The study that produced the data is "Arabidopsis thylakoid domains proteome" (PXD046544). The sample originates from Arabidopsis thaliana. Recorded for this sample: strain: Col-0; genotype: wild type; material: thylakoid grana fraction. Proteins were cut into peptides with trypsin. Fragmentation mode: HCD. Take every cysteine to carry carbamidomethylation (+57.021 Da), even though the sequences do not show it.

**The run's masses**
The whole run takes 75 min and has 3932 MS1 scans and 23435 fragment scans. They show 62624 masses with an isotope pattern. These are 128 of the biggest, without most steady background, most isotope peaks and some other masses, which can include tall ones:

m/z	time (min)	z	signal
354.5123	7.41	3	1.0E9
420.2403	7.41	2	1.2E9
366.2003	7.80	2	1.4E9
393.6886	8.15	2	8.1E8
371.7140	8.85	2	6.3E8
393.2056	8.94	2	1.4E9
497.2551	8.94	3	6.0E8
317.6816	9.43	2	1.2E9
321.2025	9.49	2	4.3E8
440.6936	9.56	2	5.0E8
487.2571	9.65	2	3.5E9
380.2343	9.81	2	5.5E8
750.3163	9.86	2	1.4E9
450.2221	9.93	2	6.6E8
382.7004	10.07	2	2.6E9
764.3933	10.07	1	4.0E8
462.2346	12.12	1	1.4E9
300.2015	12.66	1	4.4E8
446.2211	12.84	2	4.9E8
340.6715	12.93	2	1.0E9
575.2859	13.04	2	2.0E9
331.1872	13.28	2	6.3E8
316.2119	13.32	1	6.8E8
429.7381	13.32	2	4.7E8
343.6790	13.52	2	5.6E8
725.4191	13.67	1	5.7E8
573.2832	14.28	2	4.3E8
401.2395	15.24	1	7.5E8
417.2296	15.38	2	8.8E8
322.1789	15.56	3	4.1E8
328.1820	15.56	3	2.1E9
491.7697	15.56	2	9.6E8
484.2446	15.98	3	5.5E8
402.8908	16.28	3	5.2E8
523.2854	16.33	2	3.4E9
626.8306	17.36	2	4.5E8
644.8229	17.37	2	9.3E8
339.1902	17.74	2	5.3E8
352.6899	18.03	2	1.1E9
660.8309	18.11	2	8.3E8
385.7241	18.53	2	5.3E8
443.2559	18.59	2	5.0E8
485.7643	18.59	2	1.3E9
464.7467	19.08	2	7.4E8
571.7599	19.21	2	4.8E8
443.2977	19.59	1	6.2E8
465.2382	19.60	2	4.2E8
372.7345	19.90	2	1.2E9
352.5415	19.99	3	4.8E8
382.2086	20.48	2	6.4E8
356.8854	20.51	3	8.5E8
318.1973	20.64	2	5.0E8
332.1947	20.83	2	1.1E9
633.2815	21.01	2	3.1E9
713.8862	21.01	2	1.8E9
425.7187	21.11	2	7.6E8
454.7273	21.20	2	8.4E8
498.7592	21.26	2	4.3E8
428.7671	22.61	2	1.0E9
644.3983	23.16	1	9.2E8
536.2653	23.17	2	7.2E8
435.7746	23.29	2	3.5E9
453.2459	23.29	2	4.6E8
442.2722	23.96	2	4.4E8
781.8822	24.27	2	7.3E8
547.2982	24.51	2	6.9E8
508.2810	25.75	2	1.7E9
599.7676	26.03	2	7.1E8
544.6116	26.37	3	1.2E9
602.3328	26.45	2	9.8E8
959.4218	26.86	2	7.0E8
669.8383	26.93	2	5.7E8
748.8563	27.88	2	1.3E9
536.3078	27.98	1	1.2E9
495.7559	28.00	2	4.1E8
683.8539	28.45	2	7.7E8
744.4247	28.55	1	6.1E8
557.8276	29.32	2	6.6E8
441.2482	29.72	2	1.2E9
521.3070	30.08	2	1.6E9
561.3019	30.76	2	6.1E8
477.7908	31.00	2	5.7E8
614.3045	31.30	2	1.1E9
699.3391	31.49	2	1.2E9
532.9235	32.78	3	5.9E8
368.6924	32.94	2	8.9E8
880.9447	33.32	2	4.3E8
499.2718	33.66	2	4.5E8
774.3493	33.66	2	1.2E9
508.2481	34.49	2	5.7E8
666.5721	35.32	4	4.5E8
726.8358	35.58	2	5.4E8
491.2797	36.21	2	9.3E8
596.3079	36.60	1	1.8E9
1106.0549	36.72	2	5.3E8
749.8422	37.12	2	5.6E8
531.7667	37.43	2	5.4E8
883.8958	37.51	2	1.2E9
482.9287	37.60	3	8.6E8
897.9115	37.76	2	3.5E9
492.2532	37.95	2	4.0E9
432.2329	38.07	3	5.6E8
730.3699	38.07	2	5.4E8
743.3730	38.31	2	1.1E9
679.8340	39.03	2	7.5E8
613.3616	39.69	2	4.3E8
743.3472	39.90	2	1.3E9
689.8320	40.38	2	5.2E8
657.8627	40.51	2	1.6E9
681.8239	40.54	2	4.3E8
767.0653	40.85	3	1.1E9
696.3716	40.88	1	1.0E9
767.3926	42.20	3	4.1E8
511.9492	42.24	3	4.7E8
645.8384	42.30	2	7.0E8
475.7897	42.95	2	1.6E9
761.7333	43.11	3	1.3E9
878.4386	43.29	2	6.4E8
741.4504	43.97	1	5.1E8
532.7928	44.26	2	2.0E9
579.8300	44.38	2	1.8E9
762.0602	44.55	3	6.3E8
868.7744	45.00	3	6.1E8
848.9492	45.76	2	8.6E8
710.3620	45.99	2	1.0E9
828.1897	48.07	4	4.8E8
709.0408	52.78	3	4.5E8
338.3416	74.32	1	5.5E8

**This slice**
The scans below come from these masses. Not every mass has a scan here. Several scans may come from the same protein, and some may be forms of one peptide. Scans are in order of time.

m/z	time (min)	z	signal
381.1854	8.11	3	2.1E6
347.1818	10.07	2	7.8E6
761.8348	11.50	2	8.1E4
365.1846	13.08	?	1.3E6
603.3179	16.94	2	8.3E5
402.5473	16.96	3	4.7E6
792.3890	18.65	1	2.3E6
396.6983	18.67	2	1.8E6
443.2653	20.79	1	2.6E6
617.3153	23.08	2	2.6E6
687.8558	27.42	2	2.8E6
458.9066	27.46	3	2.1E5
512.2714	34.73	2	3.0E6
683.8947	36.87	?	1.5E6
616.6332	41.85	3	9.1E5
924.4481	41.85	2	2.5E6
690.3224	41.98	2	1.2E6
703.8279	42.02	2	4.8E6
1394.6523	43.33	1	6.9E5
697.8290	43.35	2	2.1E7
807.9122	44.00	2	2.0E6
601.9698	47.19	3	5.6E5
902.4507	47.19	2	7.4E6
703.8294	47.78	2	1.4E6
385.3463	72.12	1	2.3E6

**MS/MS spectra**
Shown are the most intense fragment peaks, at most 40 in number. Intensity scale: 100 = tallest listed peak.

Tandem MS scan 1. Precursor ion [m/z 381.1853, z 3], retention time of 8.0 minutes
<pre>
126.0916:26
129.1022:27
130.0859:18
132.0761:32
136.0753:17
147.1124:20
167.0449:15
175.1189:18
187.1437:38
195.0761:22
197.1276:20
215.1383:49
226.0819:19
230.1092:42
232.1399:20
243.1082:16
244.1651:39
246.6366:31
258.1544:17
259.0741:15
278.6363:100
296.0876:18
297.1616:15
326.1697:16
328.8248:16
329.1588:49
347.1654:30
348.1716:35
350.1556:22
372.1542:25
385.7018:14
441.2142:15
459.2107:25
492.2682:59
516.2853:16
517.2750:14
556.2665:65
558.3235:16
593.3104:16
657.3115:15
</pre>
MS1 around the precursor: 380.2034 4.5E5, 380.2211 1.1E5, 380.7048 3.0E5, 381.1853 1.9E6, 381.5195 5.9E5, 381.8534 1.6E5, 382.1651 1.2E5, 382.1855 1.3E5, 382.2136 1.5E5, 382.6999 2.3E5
Candidate: NQEITPHM[+15.9949]R - 99%
Protein: NAD(P)H-quinone oxidoreductase subunit 2 B, chloroplastic (ndhB2, P0CC33)
Interpreted peaks: y1 175.1189; y3 459.2107; y3(2+) 230.1092; y4 556.2665; y4(2+) 278.6363; y5 657.3115; y5(2+) 329.1588; y6(2+) 385.7018; b2 243.1082; b3 372.1542; y2-CH4SO 258.1544; y4-CH4SO 492.2682; y4-CH4SO(2+) 246.6366; y5-CH4SO 593.3104; y5-CH4SO(2+) 297.1616; y7-H2O(2+) 441.2142; b2-NH3 226.0819

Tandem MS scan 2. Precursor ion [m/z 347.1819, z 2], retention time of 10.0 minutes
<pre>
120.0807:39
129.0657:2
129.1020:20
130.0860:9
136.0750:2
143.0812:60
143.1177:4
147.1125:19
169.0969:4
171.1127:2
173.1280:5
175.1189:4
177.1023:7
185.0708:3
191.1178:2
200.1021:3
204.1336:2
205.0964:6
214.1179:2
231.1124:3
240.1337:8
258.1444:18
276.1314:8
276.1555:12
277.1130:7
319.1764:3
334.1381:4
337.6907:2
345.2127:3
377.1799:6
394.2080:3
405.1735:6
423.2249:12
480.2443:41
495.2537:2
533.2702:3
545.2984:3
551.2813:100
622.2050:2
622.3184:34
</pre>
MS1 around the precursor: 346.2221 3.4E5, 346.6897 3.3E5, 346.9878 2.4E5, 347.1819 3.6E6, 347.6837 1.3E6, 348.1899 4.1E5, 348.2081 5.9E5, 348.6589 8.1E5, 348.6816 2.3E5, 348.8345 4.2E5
Candidate: AAAGFEK - 99%
Protein: Photosystem II CP43 reaction center protein (psbC, P56778)
Interpreted peaks: y1 147.1125; y2 276.1555; y3 423.2249; y4 480.2443; y5 551.2813; y6 622.3184; b2 143.0812; b3 214.1179; y1-H2O 129.1020; y1-NH3 130.0860; y2-H2O 258.1444; y5-H2O 533.2702; internal AG 129.0657; internal GF-CO 177.1023; internal AAG 200.1021; internal GF 205.0964; internal AGF 276.1314; internal GFE 334.1381; internal AGFE 405.1735; imm(F) 120.0807

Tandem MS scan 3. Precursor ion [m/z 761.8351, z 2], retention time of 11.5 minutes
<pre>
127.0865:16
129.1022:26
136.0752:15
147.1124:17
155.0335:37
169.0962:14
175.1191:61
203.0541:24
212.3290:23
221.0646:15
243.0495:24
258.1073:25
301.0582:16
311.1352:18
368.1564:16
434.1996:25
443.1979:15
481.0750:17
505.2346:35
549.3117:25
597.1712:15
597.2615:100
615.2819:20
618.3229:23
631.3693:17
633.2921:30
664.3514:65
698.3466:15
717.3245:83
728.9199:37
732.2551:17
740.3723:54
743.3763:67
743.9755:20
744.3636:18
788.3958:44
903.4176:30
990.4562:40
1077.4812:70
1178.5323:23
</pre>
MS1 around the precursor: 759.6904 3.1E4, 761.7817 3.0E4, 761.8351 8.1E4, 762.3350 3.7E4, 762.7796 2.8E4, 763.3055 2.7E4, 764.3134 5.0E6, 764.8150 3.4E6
Candidate: AADSTSSS[+27.9949]PSVASGDR - 85%; else something unlisted - 15%
Protein: APE1 (AXX17_At5g36010, A0A384KYJ2)
Interpreted peaks: y1 175.1191; y4 434.1996; y5 505.2346; y8 788.3958; y9 903.4176; y10 990.4562; y11 1077.4812; y12 1178.5323; y13(2+) 633.2921; b3 258.1073; y9-H2O(2+) 443.1979; y15-H2O(2+) 717.3245

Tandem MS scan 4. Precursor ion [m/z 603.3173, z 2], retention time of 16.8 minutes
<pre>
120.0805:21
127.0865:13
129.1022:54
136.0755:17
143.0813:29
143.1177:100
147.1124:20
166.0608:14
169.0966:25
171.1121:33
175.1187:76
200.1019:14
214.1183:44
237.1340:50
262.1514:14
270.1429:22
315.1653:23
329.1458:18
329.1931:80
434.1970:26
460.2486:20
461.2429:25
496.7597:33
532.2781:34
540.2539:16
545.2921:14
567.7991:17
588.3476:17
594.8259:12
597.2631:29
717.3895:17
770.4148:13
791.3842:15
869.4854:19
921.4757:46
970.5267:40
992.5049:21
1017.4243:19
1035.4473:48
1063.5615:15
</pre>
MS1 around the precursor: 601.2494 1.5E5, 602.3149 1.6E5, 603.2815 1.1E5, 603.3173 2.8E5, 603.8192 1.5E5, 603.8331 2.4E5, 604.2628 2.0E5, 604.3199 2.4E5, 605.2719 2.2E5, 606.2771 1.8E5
Against scan 2, this peptide measures about 512.27 Da heavier. Recurring here: that scan's b2 and b3. Shifted by that mass: that scan's y4 to 992.5049 (y9 here), y5 to 1063.5615 (y10 here).
Candidate: AAAAGFEKGIDR - 99%
Protein: Photosystem II CP43 reaction center protein (psbC, P56778)
Interpreted peaks: y1 175.1187; y4 460.2486; y5 588.3476; y6 717.3895; y8 921.4757; y8(2+) 461.2429; y9 992.5049; y9(2+) 496.7597; y10 1063.5615; y10(2+) 532.2781; y11(2+) 567.7991; b2 143.0813; b3 214.1183; internal AAG 200.1019; internal EKG 315.1653; imm(F) 120.0805
Probable second peptide in the scan: VHTVVLNDPGR, 2+, precursor 603.83. Ions: b2 237.1340; y3 329.1931; y7 770.4148; y8 869.4854; y9 970.5267

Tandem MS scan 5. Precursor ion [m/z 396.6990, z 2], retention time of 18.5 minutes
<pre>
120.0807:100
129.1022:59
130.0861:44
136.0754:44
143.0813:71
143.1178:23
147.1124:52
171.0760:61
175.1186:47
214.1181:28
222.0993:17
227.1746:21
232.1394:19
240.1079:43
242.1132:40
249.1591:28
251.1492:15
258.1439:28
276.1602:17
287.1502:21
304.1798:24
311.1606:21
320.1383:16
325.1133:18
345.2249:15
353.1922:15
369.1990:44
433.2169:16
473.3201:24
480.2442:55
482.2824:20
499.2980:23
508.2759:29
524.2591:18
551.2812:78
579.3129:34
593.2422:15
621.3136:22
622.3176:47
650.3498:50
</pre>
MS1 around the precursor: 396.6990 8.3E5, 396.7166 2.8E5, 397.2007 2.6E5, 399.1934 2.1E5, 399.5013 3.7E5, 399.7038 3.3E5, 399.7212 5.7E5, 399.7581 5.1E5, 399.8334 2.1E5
Compared with scan 2, the neutral mass is about 99.03 Da heavier. The peaks in common include scan 2's y1, y4, y5 and y6. Shifted by that mass: scan 2's b2 to 242.1132 (b3 here).
Candidate: [+27.9949]-AAAAGFEK - 85%; else something unlisted - 15%
Protein: Photosystem II CP43 reaction center protein (psbC, P56778)
Interpreted peaks: y1 147.1124; y4 480.2442; y5 551.2812; y6 622.3176; b2 171.0760; b3 242.1132; y1-H2O 129.1022; y1-NH3 130.0861; y2-H2O 258.1439; a2 143.0813; a3 214.1181; imm(F) 120.0807

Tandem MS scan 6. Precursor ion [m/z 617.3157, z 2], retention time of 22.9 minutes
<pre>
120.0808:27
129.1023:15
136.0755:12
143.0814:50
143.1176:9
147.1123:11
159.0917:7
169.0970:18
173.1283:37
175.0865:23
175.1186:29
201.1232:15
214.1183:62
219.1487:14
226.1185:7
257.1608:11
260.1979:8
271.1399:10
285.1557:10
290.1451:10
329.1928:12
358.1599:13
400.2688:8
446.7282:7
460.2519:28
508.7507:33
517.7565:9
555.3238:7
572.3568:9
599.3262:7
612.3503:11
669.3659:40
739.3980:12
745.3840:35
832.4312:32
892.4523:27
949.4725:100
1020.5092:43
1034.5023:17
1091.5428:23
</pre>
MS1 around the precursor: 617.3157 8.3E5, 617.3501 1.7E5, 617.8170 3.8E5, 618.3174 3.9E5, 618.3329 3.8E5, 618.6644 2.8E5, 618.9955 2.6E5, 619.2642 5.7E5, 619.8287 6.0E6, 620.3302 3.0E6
Against scan 4, the neutral mass is about 28.00 Da heavier. Shared peaks include scan 4's b2, b3, y1 and y4. Shifted by that mass: that scan's y6 to 745.3840, y8 to 949.4725, y9 to 1020.5092, y10 to 1091.5428.
Candidate: AAAAGFEK[+27.9949]GIDR - 90%
Protein: Photosystem II CP43 reaction center protein (psbC, P56778)
Interpreted peaks: y1 175.1186; y2 290.1451; y4 460.2519; y6 745.3840; y7 892.4523; y7(2+) 446.7282; y8 949.4725; y9 1020.5092; y10 1091.5428; b2 143.0814; b3 214.1183; b4 285.1557; a4 257.1608; internal AAAG 271.1399; imm(F) 120.0808

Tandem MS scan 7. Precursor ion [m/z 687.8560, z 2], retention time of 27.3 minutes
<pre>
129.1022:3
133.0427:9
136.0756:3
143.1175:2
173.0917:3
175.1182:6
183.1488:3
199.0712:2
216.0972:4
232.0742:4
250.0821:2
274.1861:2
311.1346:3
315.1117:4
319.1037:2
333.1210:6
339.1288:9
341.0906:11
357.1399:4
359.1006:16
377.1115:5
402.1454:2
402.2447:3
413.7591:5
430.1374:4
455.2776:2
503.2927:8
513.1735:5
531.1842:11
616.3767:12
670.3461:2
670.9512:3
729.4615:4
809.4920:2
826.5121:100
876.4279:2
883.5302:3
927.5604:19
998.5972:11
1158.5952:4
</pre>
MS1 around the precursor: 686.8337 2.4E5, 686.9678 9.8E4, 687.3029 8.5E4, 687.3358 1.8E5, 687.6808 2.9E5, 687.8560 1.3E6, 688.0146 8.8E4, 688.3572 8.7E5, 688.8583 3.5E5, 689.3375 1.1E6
Candidate: ESCATPILTQVR - 99%
Protein: APE1 (AXX17_At5g36010, A0A384KYJ2)
Interpreted peaks: y1 175.1182; y2 274.1861; y3 402.2447; y4 503.2927; y5 616.3767; y6 729.4615; y7 826.5121; y7(2+) 413.7591; y8 927.5604; y9 998.5972; b3 377.1115; y7-NH3 809.4920; y8-H2O(2+) 455.2776; b2-H2O 199.0712; b3-H2O 359.1006; b4-H2O 430.1374; b5-H2O 531.1842; internal AT 173.0917; internal CA 232.0742; internal CAT-H2O 315.1117; internal SCA 319.1037; internal CAT 333.1210; imm(C(cam)) 133.0427

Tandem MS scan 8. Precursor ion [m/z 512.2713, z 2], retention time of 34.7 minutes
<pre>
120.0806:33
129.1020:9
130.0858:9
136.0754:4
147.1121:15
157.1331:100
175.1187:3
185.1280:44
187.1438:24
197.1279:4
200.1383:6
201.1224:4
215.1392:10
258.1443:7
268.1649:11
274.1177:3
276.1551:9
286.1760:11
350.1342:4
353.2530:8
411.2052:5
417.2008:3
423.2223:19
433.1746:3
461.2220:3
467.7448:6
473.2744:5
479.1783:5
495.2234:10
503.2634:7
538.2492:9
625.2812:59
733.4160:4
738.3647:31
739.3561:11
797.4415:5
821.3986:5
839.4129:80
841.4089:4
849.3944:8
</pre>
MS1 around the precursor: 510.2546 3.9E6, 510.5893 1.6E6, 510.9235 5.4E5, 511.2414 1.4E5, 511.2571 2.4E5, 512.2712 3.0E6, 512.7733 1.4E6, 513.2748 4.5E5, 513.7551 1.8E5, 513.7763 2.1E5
Candidate: ALTLSDFEK - 99%
Protein: APE1 (AXX17_At5g36010, A0A384KYJ2)
Interpreted peaks: y1 147.1121; y2 276.1551; y3 423.2223; y4 538.2492; y5 625.2812; y6 738.3647; y7 839.4129; b2 185.1280; b3 286.1760; y1-H2O 129.1020; y1-NH3 130.0858; y2-H2O 258.1443; y7-H2O 821.3986; y7-H2O(2+) 411.2052; y8-H2O(2+) 467.7448; b3-H2O 268.1649; a2 157.1331; precursor-H2O(2+) 503.2634; internal LT-CO 187.1438; internal LT-H2O 197.1279; internal LS 201.1224; internal LT 215.1392; internal SDF 350.1342; internal SDFE 479.1783; imm(F) 120.0806

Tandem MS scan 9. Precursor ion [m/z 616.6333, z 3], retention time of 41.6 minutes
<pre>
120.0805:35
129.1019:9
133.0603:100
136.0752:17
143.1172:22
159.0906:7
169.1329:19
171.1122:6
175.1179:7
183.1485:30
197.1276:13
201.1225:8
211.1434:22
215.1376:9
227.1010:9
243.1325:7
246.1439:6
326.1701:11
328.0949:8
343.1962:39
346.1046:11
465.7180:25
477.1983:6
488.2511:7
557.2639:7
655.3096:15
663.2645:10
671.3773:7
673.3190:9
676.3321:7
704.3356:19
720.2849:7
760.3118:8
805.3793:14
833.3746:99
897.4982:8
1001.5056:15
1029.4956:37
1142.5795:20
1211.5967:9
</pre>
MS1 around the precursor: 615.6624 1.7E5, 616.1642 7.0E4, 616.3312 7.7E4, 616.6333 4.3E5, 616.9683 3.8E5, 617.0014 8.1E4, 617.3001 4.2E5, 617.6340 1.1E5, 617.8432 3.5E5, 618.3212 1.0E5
Candidate: GIDRDFEPVLSM[+15.9949]T[+27.9949]PLN - 45%; else GIDRDFEPVLS[+27.9949]M[+15.9949]TPLN - 45%
The fragments leave the site open.
Protein: Photosystem II CP43 reaction center protein (psbC, P56778)
Interpreted peaks (top candidate): y1 133.0603; y2 246.1439; y3 343.1962; b2 171.1122; b5 557.2639; b6 704.3356; b7 833.3746; b8(2+) 465.7180; b9 1029.4956; b10 1142.5795; y3-NH3 326.1701; b11-H2O 1211.5967; a2 143.1172; a7 805.3793; a9 1001.5056; internal PV-CO 169.1329; internal PL-CO 183.1485; internal PV 197.1276; internal LS 201.1225; internal PL 211.1434; internal EP 227.1010; internal LSM[+15.9949]T[+27.9949] 477.1983; internal PVLSM[+15.9949]T[+27.9949] 673.3190; imm(F) 120.0805

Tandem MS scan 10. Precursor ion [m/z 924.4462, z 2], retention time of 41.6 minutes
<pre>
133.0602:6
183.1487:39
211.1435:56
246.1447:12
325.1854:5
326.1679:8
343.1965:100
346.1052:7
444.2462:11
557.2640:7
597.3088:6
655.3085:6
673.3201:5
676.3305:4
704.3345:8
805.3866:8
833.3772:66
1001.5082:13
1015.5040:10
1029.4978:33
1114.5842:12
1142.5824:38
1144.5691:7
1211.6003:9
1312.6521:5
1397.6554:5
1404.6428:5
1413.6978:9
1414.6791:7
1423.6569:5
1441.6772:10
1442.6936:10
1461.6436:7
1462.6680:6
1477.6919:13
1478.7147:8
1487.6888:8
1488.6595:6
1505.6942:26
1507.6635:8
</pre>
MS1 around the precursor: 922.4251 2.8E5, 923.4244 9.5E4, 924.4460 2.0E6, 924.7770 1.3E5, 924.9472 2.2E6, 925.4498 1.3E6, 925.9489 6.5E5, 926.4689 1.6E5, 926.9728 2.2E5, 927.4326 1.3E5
Candidate: GIDRDFEPVLS[+27.9949]M[+15.9949]TPLN - 85%; else something unlisted - 15%
Protein: Photosystem II CP43 reaction center protein (psbC, P56778)
Interpreted peaks: y1 133.0602; y2 246.1447; y3 343.1965; y4 444.2462; y9 1015.5040; b5 557.2640; b6 704.3345; b7 833.3772; b9 1029.4978; b10 1142.5824; b12 1404.6428; b13 1505.6942; y3-H2O 325.1854; y3-NH3 326.1679; b13-H2O 1487.6888; b13-NH3 1488.6595; a7 805.3866; a9 1001.5082; a10 1114.5842; a13 1477.6919; internal PL-CO 183.1487; internal PL 211.1435; internal PVLS[+27.9949]M[+15.9949]T 673.3201

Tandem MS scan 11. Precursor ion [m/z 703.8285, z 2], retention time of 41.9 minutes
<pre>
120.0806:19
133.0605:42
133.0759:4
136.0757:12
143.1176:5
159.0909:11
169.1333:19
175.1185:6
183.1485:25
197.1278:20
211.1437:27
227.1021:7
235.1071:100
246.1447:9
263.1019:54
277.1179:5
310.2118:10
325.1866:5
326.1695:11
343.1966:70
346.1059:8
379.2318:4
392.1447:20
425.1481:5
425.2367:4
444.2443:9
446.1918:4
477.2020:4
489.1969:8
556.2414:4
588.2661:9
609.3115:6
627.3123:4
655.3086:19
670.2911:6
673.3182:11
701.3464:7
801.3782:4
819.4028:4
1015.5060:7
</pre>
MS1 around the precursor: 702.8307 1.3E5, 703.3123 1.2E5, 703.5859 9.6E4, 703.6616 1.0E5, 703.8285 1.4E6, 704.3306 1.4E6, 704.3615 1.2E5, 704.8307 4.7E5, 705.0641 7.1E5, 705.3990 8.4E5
Against scan 10, the neutral mass is about 441.24 Da lighter. The peaks in common include scan 10's y1, y2, y3, y4 and y9. Shifted by that mass: scan 10's b6 to 263.1019 (b2 here), b7 to 392.1447 (b3 here), b9 to 588.2661 (b5 here), b10 to 701.3464 (b6 here).
Candidate: DFEPVLS[+27.9949]M[+15.9949]TPLN - 85%; else something unlisted - 15%
Protein: Photosystem II CP43 reaction center protein (psbC, P56778)
Interpreted peaks: y1 133.0605; y2 246.1447; y3 343.1966; y4 444.2443; y9 1015.5060; b2 263.1019; b3 392.1447; b4 489.1969; b5 588.2661; b6 701.3464; y3-H2O 325.1866; y3-NH3 326.1695; y7-H2O 801.3782; a2 235.1071; internal PV-CO 169.1333; internal PL-CO 183.1485; internal PV 197.1278; internal PL 211.1437; internal EP 227.1021; internal FE 277.1179; internal PVL 310.2118; internal PVLS[+27.9949] 425.2367; internal LS[+27.9949]M[+15.9949]T 477.2020; internal PVLS[+27.9949]M[+15.9949]T 673.3182; imm(F) 120.0806

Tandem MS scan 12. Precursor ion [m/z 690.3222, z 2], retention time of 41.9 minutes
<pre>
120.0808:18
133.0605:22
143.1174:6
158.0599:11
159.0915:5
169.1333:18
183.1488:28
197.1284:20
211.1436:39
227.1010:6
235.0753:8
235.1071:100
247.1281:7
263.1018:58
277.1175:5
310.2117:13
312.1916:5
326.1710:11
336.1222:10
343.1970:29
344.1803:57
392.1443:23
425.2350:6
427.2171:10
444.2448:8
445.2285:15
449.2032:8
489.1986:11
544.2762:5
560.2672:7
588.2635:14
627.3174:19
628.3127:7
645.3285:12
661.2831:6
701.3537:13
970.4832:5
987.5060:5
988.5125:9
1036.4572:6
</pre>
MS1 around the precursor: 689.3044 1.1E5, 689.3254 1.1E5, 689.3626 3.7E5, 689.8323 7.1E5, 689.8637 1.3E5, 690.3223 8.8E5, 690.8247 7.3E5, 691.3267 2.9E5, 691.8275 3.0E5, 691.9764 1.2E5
Against scan 11, the neutral mass is about 27.01 Da lighter. The peaks in common include scan 11's b2, b3, b4, b5 and b6.
Candidate: DFEPVLSM[+15.9949]TPLN[+0.9840] - 90%
Protein: Photosystem II CP43 reaction center protein (psbC, P56778)
Interpreted peaks: y2 247.1281; y3 344.1803; y4 445.2285; b2 263.1018; b3 392.1443; b4 489.1986; b5 588.2635; b6 701.3537; b9 1036.4572; y3-H2O 326.1710; y4-H2O 427.2171; y6-H2O 661.2831; y9-H2O 970.4832; a2 235.1071; a5 560.2672; internal PV-CO 169.1333; internal PL-CO 183.1488; internal PV 197.1284; internal PL 211.1436; internal EP 227.1010; internal SM[+15.9949] 235.0753; internal FE 277.1175; internal PVL 310.2117; internal TPL 312.1916; internal SM[+15.9949]T 336.1222; internal LSM[+15.9949]T 449.2032; internal PVLSM[+15.9949] 544.2762; internal PVLSM[+15.9949]T 645.3285; imm(F) 120.0808

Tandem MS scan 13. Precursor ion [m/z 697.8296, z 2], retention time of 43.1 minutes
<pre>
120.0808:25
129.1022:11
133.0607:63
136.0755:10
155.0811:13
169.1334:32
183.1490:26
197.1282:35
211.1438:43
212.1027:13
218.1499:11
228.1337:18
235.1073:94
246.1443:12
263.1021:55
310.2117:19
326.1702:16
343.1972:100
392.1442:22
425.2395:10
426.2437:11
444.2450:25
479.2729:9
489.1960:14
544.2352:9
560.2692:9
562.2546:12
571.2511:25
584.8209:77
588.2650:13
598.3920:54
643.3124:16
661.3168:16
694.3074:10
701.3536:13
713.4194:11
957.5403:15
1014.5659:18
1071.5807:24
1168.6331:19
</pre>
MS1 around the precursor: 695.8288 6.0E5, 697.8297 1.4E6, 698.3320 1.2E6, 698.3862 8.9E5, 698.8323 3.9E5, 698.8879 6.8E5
Against scan 11, the neutral mass is about 12.00 Da lighter. Recurring here: scan 11's b3, b4, b5, b6, y1, y2, y3 and y4.
Candidate: DFEPVLSM[+31.9898]TPLN - 90%
Protein: Photosystem II CP43 reaction center protein (psbC, P56778)
Interpreted peaks: y1 133.0607; y2 246.1443; y3 343.1972; y4 444.2450; y6 694.3074; b2 263.1021; b3 392.1442; b4 489.1960; b5 588.2650; b6 701.3536; y2-H2O 228.1337; y3-NH3 326.1702; a2 235.1073; a5 560.2692; internal PV-CO 169.1334; internal PL-CO 183.1490; internal PV 197.1282; internal PL 211.1438; internal PVL 310.2117; internal PVLSM[+31.9898]T 661.3168; imm(F) 120.0808

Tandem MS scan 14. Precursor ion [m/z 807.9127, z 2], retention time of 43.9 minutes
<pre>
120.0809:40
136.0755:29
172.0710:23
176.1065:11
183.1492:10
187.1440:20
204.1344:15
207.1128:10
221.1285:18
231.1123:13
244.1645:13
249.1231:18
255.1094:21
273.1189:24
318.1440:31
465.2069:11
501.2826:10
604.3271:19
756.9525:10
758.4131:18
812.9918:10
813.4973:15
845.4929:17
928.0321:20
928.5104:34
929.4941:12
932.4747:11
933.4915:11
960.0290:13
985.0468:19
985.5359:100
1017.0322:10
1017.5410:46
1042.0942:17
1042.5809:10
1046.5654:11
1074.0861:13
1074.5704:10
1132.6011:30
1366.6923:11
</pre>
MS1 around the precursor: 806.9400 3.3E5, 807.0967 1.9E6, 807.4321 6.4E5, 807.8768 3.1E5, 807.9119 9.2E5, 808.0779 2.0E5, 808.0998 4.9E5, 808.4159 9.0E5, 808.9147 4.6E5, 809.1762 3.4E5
Candidate: FTSFFGPNITAEVGK - 90%
Protein: APE1 (AXX17_At5g36010, A0A384KYJ2)
Interpreted peaks: y2 204.1344; y6 604.3271; y9 928.5104; y10 985.5359; y11 1132.6011; y13 1366.6923; b2 249.1231; b2-H2O 231.1123; b3-H2O 318.1440; a2 221.1285; imm(F) 120.0809

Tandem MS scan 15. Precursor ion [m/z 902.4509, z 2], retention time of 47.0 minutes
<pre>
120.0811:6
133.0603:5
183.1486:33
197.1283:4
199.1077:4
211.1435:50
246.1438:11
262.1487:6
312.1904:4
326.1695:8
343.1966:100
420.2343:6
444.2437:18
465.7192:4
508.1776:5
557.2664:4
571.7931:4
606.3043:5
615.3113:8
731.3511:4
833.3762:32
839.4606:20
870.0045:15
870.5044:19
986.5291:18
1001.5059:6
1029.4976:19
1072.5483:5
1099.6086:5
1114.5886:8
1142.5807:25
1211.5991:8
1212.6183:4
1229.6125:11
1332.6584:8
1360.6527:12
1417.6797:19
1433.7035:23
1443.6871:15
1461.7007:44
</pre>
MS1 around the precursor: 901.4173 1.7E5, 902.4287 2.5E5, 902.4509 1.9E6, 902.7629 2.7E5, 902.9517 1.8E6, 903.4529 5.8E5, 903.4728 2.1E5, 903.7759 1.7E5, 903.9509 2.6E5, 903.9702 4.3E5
Relative to scan 10, this peptide measures about 43.99 Da lighter. Shared peaks include scan 10's b5, b7, b9, b10, y1, y2, y3 and y4. Shifted by that mass: scan 10's b12 to 1360.6527, b13 to 1461.7007.
Candidate: GIDRDFEPVLSMTPLN - 99%
Protein: Photosystem II CP43 reaction center protein (psbC, P56778)
Interpreted peaks: y1 133.0603; y2 246.1438; y3 343.1966; y4 444.2437; b5 557.2664; b7 833.3762; b8(2+) 465.7192; b9 1029.4976; b10 1142.5807; b10(2+) 571.7931; b11 1229.6125; b11(2+) 615.3113; b12 1360.6527; b13 1461.7007; b13(2+) 731.3511; y3-NH3 326.1695; b11-H2O 1211.5991; b11-H2O(2+) 606.3043; b13-H2O 1443.6871; a9 1001.5059; a10 1114.5886; a12 1332.6584; a13 1433.7035; internal PL-CO 183.1486; internal PV 197.1283; internal TP 199.1077; internal PL 211.1435; internal TPL 312.1904; imm(F) 120.0811

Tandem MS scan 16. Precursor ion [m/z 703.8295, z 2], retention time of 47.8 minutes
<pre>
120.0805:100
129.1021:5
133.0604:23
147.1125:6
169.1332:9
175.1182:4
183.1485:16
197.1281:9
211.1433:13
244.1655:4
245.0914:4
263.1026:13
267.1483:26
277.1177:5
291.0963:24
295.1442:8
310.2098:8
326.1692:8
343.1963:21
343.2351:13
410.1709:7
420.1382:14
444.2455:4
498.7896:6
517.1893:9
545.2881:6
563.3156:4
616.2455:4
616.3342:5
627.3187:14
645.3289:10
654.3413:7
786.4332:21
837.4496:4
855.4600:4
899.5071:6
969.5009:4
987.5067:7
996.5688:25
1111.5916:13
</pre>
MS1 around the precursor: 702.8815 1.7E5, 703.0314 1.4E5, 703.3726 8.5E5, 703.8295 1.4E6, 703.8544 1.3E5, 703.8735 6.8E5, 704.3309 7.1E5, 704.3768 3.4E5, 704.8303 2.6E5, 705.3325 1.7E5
Same precursor as scan 11, but 6 min later. A modification may sit on another residue here, which would move the fragments between the two sites. Recurring here: that scan's y1, y3 and y4.
Candidate: [+27.9949]-DFEPVLSM[+15.9949]TPLN - 85%; else something unlisted - 15%
Protein: Photosystem II CP43 reaction center protein (psbC, P56778)
Interpreted peaks: y1 133.0604; y3 343.1963; y4 444.2455; y9 987.5067; b2 291.0963; b3 420.1382; b4 517.1893; y3-NH3 326.1692; y9-H2O 969.5009; a2 263.1026; internal PV-CO 169.1332; internal PL-CO 183.1485; internal PV 197.1281; internal PL 211.1433; internal FE 277.1177; internal PVL 310.2098; internal PVLSM[+15.9949]T 645.3289; imm(F) 120.0805

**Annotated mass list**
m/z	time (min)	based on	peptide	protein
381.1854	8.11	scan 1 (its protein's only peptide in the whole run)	NQEITPHM[+15.9949]R	ndhB2 (rests on one peptide)
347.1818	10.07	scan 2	AAAGFEK	psbC
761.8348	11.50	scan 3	AADSTSSS[+27.9949]PSVASGDR	APE1 (A0A384KYJ2)
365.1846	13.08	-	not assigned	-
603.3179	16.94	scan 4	AAAAGFEKGIDR	psbC
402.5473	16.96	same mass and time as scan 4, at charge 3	AAAAGFEKGIDR	psbC
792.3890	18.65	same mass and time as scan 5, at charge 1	[+27.9949]-AAAAGFEK	psbC
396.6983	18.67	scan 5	[+27.9949]-AAAAGFEK	psbC
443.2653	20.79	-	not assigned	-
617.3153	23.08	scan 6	AAAAGFEK[+27.9949]GIDR	psbC
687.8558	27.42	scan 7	ESCATPILTQVR	APE1 (A0A384KYJ2)
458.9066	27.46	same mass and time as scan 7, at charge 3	ESCATPILTQVR	APE1 (A0A384KYJ2)
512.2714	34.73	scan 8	ALTLSDFEK	APE1 (A0A384KYJ2)
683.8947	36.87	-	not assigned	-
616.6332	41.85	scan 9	GIDRDFEPVLSM[+15.9949]T[+27.9949]PLN (site uncertain)	psbC
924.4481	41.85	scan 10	GIDRDFEPVLS[+27.9949]M[+15.9949]TPLN	psbC
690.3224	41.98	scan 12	DFEPVLSM[+15.9949]TPLN[+0.9840]	psbC
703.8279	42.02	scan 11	DFEPVLS[+27.9949]M[+15.9949]TPLN	psbC
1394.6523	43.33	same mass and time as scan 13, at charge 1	DFEPVLSM[+31.9898]TPLN	psbC
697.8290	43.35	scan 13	DFEPVLSM[+31.9898]TPLN	psbC
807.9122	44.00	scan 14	FTSFFGPNITAEVGK	APE1 (A0A384KYJ2)
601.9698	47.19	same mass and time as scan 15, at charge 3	GIDRDFEPVLSMTPLN	psbC
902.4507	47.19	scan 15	GIDRDFEPVLSMTPLN	psbC
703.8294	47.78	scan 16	[+27.9949]-DFEPVLSM[+15.9949]TPLN	psbC
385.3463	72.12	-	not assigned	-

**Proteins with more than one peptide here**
- Scans 2, 4, 5, 6, 9, 10, 11, 12, 13, 15 and 16: 5 peptides of Photosystem II CP43 reaction center protein (psbC, P56778). These scans cover residues 450-473 of its 473 residues.
- Scans 3, 7, 8 and 14: 4 peptides of APE1 (AXX17_At5g36010, A0A384KYJ2). These scans cover residues 66-81, 163-174, 235-243 and 248-262 of its 286 residues.